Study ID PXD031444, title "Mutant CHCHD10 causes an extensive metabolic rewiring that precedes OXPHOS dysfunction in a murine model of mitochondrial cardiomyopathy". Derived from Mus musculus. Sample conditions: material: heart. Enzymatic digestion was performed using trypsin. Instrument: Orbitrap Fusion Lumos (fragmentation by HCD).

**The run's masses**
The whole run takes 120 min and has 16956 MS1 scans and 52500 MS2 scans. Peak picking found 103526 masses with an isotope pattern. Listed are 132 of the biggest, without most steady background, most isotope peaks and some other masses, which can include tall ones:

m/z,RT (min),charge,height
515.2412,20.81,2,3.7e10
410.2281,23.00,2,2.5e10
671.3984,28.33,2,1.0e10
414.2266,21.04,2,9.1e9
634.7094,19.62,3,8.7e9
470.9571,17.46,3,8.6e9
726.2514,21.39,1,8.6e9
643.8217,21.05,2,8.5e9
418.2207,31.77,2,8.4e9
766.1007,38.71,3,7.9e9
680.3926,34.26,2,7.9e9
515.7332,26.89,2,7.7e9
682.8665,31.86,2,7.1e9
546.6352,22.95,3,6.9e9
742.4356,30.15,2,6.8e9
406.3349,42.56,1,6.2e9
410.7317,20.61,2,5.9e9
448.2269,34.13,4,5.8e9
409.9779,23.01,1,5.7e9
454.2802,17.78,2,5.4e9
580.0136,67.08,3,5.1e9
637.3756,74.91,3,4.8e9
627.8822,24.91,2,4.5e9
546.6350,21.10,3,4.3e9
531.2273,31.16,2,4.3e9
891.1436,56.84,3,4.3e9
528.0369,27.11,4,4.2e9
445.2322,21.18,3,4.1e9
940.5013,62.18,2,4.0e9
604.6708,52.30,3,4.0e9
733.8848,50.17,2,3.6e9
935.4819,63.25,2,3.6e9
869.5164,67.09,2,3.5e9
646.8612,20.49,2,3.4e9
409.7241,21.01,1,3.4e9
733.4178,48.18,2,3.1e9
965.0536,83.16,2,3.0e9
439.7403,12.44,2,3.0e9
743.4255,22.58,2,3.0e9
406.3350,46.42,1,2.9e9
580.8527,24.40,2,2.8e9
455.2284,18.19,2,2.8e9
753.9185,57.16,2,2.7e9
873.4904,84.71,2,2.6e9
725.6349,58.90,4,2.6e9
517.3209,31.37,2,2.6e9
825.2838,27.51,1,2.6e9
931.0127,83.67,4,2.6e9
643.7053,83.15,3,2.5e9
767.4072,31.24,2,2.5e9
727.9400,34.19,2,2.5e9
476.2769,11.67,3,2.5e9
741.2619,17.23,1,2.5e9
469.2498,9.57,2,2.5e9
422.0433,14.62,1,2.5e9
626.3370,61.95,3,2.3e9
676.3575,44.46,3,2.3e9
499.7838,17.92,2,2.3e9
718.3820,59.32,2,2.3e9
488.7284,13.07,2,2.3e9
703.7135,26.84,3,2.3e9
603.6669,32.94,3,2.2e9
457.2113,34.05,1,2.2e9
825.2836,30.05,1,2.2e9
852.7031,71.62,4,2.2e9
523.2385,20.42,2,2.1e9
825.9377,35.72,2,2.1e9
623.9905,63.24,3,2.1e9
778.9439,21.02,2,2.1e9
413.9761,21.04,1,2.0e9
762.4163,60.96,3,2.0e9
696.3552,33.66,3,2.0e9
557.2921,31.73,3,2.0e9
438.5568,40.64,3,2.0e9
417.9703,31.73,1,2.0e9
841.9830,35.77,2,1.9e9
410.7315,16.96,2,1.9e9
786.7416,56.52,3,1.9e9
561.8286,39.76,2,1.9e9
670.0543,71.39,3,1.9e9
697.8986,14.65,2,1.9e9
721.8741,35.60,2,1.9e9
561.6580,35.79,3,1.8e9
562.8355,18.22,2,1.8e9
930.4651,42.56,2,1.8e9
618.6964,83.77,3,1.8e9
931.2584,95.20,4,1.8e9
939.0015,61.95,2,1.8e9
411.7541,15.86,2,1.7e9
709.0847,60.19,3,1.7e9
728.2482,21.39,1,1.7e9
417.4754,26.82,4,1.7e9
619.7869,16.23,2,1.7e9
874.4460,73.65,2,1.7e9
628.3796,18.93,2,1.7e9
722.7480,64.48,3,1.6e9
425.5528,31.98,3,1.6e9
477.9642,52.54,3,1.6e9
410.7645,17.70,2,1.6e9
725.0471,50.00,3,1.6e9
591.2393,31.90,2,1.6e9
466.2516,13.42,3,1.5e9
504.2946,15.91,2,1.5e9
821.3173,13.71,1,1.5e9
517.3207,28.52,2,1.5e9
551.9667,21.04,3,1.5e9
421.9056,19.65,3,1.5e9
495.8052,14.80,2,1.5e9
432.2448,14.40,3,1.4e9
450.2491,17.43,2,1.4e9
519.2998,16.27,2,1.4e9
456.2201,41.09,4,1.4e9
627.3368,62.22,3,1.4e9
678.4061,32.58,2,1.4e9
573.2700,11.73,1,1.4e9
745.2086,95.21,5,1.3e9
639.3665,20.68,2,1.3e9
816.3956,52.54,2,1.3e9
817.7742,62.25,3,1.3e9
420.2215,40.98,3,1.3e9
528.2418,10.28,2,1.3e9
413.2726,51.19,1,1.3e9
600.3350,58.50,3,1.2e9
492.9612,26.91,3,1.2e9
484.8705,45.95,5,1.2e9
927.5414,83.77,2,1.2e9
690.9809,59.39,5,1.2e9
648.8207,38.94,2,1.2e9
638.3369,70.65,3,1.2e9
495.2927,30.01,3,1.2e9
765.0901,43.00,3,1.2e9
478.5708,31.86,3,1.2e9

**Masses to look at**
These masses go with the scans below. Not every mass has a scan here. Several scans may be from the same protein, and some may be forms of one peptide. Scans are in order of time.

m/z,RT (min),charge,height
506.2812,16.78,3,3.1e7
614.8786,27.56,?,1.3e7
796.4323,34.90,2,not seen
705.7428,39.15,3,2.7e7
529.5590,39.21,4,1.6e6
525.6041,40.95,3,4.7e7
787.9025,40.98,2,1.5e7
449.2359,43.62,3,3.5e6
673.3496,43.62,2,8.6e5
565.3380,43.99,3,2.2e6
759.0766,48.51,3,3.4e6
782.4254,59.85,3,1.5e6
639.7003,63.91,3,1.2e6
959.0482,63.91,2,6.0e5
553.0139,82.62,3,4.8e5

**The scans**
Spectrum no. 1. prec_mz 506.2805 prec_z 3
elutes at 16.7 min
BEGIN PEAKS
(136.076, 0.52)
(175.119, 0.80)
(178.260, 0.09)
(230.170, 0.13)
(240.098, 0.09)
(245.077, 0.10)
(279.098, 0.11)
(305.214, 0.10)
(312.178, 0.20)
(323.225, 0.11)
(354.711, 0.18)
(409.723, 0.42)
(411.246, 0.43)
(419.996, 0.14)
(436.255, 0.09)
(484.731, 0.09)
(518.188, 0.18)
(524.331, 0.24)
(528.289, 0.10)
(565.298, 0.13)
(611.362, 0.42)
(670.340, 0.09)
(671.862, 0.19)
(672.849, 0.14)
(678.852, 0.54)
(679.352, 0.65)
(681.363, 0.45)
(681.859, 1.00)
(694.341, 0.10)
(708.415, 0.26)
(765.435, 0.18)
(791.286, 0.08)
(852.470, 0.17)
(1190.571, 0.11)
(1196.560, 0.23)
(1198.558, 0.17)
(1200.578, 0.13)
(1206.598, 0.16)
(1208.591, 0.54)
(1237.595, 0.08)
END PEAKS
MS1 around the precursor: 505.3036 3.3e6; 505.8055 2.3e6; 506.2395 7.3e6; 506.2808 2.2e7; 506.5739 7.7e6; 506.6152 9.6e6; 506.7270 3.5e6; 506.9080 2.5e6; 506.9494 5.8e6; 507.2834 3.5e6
Sequence: (+304.21)-MEETK(+304.21)DR (toss-up)
Source protein: Protein FAM210A (Fam210a, Q8BGY7), if the peptide is right
Ion assignments:
ion	m/z
y1	175.119
cleaved tag	305.214
b1	436.255
b2	565.298
b6++	671.862
b3	694.341

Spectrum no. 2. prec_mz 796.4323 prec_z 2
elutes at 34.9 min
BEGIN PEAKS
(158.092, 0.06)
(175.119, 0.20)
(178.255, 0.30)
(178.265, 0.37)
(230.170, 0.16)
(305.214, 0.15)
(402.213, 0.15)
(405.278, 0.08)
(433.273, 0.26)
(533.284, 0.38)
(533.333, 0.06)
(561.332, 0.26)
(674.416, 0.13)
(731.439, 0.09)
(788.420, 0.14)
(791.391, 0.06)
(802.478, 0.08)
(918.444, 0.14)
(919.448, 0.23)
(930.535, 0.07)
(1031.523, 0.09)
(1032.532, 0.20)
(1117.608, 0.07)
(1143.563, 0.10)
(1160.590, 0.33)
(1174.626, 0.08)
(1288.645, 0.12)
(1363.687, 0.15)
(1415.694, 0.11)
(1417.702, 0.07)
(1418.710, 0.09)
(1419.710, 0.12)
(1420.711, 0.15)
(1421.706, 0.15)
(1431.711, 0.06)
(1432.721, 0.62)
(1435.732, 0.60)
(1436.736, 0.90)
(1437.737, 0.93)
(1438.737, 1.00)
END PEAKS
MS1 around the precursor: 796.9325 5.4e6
Sequence: (+304.21)-QQIGAQEGGPFR (near certain)
Source protein: Large ribosomal subunit protein bL32m (Mrpl32, Q9DCI9)
Ion assignments:
ion	m/z
y1-NH3	158.092
y1	175.119
cleaved tag	305.214
y3-NH3	402.213
a1	405.278
b1	433.273
y5	533.284
a2	533.333
b2	561.332
b3	674.416
b4	731.439
b5	802.478
y9	918.444
b6	930.535
y10	1031.523

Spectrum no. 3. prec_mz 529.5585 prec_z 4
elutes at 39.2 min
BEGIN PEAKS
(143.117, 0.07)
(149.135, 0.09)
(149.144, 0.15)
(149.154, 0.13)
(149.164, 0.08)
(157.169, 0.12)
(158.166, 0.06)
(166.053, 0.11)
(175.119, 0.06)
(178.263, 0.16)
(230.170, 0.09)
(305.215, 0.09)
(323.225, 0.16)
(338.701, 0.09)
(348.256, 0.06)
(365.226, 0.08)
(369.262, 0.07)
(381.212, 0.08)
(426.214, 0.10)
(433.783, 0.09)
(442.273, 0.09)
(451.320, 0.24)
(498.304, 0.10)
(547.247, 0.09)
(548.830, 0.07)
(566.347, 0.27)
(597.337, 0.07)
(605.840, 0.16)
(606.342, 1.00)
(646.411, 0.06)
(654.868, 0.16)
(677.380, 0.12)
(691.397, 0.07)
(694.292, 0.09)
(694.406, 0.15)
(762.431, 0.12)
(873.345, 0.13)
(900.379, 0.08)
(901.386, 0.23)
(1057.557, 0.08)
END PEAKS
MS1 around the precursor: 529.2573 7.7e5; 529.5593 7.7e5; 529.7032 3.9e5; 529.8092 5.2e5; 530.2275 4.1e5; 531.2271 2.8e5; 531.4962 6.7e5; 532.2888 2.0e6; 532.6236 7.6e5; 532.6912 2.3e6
Sequence: (+304.21)-K(+304.21)EETDPLQDK(+304.21) (near certain)
Source protein: Protein FAM210A (Fam210a, Q8BGY7)
Ion assignments:
ion	m/z
cleaved tag	305.215
y3-H2O++	338.701
b1++	369.262
b2++	433.783
y1	451.320
b3++	498.304
b4++	548.830
y2	566.347
b5-H2O++	597.337
b5++	606.342
b6++	654.868
y3-NH3	677.380
y3	694.406

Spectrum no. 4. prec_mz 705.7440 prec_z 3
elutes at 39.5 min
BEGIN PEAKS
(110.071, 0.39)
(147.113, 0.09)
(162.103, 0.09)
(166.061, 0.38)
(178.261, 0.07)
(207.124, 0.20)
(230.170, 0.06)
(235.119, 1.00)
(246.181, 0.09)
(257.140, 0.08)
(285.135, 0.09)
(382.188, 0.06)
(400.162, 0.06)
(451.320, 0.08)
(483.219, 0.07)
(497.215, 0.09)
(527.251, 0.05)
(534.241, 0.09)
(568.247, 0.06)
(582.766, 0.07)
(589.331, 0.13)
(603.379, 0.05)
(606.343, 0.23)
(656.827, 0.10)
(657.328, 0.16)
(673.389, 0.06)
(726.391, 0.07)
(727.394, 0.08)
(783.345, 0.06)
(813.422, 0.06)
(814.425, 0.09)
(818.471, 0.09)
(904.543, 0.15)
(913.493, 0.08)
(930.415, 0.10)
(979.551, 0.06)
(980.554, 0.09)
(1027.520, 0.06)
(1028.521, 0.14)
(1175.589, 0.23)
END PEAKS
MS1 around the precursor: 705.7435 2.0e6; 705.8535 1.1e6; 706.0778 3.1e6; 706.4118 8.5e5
Sequence: (+304.21)-K(+304.21)EETDPLQDK(+304.21) (toss-up)
Source protein: Protein FAM210A (Fam210a, Q8BGY7), if the peptide is right
Ion assignments:
ion	m/z
y1	451.320
b5++	606.343
y5	904.543

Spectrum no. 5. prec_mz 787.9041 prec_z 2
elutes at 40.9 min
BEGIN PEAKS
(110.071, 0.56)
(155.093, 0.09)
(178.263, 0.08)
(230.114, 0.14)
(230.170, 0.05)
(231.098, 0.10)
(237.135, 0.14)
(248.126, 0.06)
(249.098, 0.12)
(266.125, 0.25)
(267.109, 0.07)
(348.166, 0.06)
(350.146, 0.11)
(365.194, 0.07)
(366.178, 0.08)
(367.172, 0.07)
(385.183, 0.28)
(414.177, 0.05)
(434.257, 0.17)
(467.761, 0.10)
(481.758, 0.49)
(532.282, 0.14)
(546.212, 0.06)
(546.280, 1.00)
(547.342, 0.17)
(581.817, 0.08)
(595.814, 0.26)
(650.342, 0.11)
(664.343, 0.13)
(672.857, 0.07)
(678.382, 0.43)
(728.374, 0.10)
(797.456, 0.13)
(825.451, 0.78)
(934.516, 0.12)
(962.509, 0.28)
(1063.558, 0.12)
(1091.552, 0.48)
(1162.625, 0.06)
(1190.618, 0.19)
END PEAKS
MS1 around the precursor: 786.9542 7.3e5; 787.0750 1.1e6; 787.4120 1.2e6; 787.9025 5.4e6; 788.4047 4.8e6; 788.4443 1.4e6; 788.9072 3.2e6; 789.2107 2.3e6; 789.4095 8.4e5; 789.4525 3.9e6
Sequence: (+304.21)-ELMFHEVHQT (near certain)
Source protein: Coenzyme Q-binding protein COQ10 homolog B, mitochondrial (Coq10a, E9Q3H6)
Ion assignments:
ion	m/z
immonium H	110.071
y2-H2O	230.114
y2-NH3	231.098
int VH	237.135
y2	248.126
int HE-H2O	249.098
int HQ	266.125
int HE	267.109
int HEV-H2O	348.166
int VHQ	365.194
int HEV	366.178
y3-H2O	367.172
y3	385.183
int FHE	414.177
b1	434.257
b5++	481.758
b6++	546.280
b2	547.342
b7++	595.814
b8++	664.343
b3	678.382
b9++	728.374
a4	797.456
b4	825.451
a5	934.516
b5	962.509
a6	1063.558
b6	1091.552
a7	1162.625
b7	1190.618

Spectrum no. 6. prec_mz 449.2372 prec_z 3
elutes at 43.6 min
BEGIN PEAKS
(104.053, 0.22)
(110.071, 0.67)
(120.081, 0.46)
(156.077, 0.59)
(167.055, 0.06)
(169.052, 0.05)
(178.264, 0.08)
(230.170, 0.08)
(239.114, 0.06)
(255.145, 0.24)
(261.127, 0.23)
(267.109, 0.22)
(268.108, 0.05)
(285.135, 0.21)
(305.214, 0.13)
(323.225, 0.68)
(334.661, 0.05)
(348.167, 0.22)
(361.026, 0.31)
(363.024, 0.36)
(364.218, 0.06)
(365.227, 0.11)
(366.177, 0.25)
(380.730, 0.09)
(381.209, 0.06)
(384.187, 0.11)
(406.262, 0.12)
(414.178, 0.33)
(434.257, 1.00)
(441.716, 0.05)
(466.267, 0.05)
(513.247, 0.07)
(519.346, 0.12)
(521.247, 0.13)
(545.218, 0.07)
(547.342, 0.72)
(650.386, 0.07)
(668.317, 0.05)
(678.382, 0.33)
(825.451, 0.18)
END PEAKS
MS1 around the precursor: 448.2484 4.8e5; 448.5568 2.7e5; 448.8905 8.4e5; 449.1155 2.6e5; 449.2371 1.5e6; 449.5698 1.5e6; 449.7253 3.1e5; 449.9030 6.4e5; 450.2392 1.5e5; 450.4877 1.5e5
Against scan 5, the neutral mass is about 229.10 Da lighter. Shared peaks include scan 5's b1, b2, b3 and b4. Moved by the same mass: that scan's y3 to 156.077 (y1 here).
Sequence: (+304.21)-ELMFHEVH (near certain)
Source protein: Coenzyme Q-binding protein COQ10 homolog B, mitochondrial (Coq10a, E9Q3H6)
Ion assignments:
ion	m/z
immonium M	104.053
immonium H	110.071
immonium F	120.081
y1	156.077
int HE-CO	239.114
y2	255.145
y4++	261.127
int HE	267.109
int FH	285.135
cleaved tag	305.214
y5++	334.661
y3-H2O	366.177
y3	384.187
a1	406.262
int FHE	414.178
b1	434.257
int FHEV	513.247
a2	519.346
y4	521.247
int MFHE	545.218
b2	547.342
a3	650.386
y5	668.317
b3	678.382
b4	825.451

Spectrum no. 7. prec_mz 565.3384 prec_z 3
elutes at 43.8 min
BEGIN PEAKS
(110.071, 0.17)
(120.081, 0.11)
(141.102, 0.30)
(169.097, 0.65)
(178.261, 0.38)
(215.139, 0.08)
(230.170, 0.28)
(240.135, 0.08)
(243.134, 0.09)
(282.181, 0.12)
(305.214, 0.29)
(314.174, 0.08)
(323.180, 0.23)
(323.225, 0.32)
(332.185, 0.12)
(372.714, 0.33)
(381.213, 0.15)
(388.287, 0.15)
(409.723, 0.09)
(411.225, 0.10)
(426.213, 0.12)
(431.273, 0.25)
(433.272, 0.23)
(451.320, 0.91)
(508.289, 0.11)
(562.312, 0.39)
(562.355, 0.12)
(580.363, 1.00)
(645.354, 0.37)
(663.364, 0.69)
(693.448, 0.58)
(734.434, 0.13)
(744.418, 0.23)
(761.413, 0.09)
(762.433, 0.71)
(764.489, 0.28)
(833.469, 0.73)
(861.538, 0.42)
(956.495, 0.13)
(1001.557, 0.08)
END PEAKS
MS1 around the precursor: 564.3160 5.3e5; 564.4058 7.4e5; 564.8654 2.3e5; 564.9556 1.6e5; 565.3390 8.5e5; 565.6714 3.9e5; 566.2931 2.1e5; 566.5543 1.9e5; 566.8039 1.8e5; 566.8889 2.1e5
Sequence: (+304.21)-QETVAPAIEK(+304.21) (near certain)
Source protein: Large ribosomal subunit protein mL41 (Mrpl41, Q9CQN7)
Ion assignments:
ion	m/z
int AP-CO	141.102
int AP	169.097
int IE-CO	215.139
int APA	240.135
int IE	243.134
int PAI	282.181
cleaved tag	305.214
int AIE	314.174
int PAIE	411.225
y5++	431.273
b1	433.272
y1	451.320
b2	562.312
y2-H2O	562.355
y2	580.363
b3-H2O	645.354
b3	663.364
y3	693.448
a4	734.434
b4-H2O	744.418
b4	762.433
y4	764.489
b5	833.469
y5	861.538
b7	1001.557

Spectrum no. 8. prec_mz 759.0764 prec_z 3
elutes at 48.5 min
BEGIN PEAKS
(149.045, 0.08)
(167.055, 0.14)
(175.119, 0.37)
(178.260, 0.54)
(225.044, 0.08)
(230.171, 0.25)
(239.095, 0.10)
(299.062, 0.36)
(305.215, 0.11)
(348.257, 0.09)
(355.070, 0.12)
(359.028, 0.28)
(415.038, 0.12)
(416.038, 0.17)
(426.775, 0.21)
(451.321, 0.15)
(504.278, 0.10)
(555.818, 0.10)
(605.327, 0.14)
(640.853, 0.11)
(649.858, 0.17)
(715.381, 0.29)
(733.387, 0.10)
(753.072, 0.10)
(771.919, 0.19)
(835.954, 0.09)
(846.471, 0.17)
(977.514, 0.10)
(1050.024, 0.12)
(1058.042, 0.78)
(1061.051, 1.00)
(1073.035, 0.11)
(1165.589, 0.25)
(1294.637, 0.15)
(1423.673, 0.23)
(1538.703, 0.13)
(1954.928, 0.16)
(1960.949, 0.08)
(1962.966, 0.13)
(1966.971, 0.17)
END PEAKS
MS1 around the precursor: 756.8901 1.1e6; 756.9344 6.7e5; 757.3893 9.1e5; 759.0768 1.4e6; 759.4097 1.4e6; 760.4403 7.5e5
Sequence: (+304.21)-K(+304.21)DEESTMLQTSLER (near certain)
Source protein: FYVE and coiled-coil domain-containing protein 1 (Fyco1, Q8VDC1)
Ion assignments:
ion	m/z
y1	175.119
cleaved tag	305.215
b2++	426.775
y4	504.278
b4++	555.818
y5	605.327
b6-H2O++	640.853
b6++	649.858
b7++	715.381
y6	733.387
parent-H2O+++	753.072
b8++	771.919
b9++	835.954
y7	846.471
y8	977.514
y10	1165.589
y11	1294.637
y12	1423.673
y13	1538.703

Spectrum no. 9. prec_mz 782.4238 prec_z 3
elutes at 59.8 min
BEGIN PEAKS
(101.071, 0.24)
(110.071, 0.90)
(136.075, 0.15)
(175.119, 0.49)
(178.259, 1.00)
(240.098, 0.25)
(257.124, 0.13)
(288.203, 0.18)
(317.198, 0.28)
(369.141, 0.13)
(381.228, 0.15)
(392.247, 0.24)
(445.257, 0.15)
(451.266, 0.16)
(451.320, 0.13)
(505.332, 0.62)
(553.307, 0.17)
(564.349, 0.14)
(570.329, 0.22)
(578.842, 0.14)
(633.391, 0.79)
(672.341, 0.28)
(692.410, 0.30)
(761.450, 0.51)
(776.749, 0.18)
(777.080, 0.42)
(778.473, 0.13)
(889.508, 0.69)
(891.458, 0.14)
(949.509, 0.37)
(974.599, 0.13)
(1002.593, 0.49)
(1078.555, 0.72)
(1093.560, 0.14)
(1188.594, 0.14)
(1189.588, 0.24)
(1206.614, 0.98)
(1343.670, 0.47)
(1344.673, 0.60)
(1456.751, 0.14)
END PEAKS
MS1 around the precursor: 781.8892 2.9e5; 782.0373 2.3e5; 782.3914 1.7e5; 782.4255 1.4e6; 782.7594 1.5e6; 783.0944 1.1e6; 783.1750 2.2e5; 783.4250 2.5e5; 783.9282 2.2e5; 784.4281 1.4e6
Sequence: (+304.21)-SLQQQLHQEQEQLYLR (near certain)
Source protein: CDP-diacylglycerol--glycerol-3-phosphate 3-phosphatidyltransferase, mitochondrial (Pgs1, Q8BHF7)
Ion assignments:
ion	m/z
immonium Q	101.071
immonium H	110.071
immonium Y	136.075
y1	175.119
int QQ	257.124
y2	288.203
b1	392.247
y3	451.266
b2	505.332
y4	564.349
b7++	570.329
b3	633.391
y10++	672.341
y5	692.410
b4	761.450
parent-NH3+++	776.749
parent-NH3+++ iso1	777.080
b5	889.508
b12++	891.458
y7	949.509
a6	974.599
b6	1002.593
y8	1078.555
y9-H2O	1188.594
y9-NH3	1189.588
y9	1206.614
y10	1343.670
y10 iso1	1344.673
y11	1456.751

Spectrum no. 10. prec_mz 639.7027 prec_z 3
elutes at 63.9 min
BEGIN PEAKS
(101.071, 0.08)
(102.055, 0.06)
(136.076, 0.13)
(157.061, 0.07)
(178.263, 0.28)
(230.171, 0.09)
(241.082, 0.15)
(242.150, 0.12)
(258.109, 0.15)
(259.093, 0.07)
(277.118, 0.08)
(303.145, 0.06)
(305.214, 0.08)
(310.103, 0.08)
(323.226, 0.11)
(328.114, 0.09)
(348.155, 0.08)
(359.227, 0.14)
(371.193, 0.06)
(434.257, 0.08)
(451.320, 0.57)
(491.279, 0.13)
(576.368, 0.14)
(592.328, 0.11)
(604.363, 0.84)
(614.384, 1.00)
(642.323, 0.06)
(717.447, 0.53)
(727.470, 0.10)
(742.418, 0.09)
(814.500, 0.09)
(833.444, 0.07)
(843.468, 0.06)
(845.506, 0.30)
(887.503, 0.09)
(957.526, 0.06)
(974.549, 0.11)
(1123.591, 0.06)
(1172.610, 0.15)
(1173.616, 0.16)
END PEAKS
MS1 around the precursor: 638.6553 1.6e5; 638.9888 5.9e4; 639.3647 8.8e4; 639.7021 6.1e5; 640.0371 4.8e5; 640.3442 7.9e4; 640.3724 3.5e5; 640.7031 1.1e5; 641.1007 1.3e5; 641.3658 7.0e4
Sequence: (+304.21)-EGILQEESIYK(+304.21) (near certain)
Source protein: FYVE and coiled-coil domain-containing protein 1 (Fyco1, Q8VDC1)
Ion assignments:
ion	m/z
immonium Q	101.071
immonium E	102.055
immonium Y	136.076
int EE-H2O	241.082
int LQ	242.150
int QE	258.109
int EE	259.093
cleaved tag	305.214
int LQE	371.193
b1	434.257
y1	451.320
b2	491.279
a3	576.368
b3	604.363
y2	614.384
b4	717.447
y3	727.470
y10++	742.418
y4	814.500
b5	845.506
b6-NH3	957.526
b6	974.549
b8-H2O	1172.610
b8-H2O iso1	1173.616

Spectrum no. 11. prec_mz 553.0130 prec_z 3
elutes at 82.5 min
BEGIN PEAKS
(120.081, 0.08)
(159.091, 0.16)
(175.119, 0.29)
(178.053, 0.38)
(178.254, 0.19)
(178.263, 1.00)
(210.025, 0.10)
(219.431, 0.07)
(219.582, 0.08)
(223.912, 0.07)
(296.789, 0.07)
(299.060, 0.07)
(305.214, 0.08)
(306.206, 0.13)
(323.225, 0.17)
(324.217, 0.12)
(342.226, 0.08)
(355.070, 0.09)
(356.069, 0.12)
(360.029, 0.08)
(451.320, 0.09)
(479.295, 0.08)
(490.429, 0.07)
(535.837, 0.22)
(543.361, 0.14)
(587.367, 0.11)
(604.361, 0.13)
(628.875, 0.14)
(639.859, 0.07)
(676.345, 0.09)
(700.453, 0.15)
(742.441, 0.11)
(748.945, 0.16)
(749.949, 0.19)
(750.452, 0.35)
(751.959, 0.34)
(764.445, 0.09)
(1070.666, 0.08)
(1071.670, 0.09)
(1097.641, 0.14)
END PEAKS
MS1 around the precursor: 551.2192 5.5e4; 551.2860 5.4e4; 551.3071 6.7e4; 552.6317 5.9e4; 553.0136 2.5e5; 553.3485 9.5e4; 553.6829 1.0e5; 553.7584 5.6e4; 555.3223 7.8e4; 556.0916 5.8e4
Sequence: (+304.21)-RVPNSVLWLLR (near certain)
Source protein: UDP-N-acetylglucosamine--peptide N-acetylglucosaminyltransferase 110 kDa subunit (Ogt, Q8CGY8)
Ion assignments:
ion	m/z
immonium W	159.091
y1	175.119
cleaved tag	305.214
b6++	479.295
b7++	535.837
b2-NH3	543.361
y4	587.367
b8++	628.875
y5	700.453
b7	1070.666
b7 iso1	1071.670
y9	1097.641

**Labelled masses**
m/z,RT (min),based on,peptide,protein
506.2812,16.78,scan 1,(+304.21)-MEETK(+304.21)DR (uncertain),"Fam210a, if the peptide is right"
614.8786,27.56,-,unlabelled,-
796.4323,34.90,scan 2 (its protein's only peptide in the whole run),(+304.21)-QQIGAQEGGPFR,Mrpl32 (rests on one peptide)
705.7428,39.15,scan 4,(+304.21)-K(+304.21)EETDPLQDK(+304.21) (uncertain),"Fam210a, if the peptide is right"
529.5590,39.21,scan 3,(+304.21)-K(+304.21)EETDPLQDK(+304.21),Fam210a
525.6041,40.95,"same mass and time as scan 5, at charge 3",(+304.21)-ELMFHEVHQT,Coq10a
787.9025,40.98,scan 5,(+304.21)-ELMFHEVHQT,Coq10a
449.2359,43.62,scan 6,(+304.21)-ELMFHEVH,Coq10a
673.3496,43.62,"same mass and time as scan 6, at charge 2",(+304.21)-ELMFHEVH,Coq10a
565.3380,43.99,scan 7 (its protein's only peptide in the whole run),(+304.21)-QETVAPAIEK(+304.21),Mrpl41 (rests on one peptide)
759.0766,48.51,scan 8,(+304.21)-K(+304.21)DEESTMLQTSLER,Fyco1
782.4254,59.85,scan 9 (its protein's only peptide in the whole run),(+304.21)-SLQQQLHQEQEQLYLR,Pgs1 (rests on one peptide)
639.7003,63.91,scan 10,(+304.21)-EGILQEESIYK(+304.21),Fyco1
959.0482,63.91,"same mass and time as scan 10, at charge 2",(+304.21)-EGILQEESIYK(+304.21),Fyco1
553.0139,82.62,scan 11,(+304.21)-RVPNSVLWLLR,Ogt

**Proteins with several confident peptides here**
- Scans 5 and 6: 2 peptides of Coenzyme Q-binding protein COQ10 homolog B, mitochondrial (Coq10a, E9Q3H6). These scans cover residues 250-259 of its 259 residues.
- Scans 8 and 10: 2 peptides of FYVE and coiled-coil domain-containing protein 1 (Fyco1, Q8VDC1). These scans cover residues 811-821 and 1036-1049 of its 1437 residues.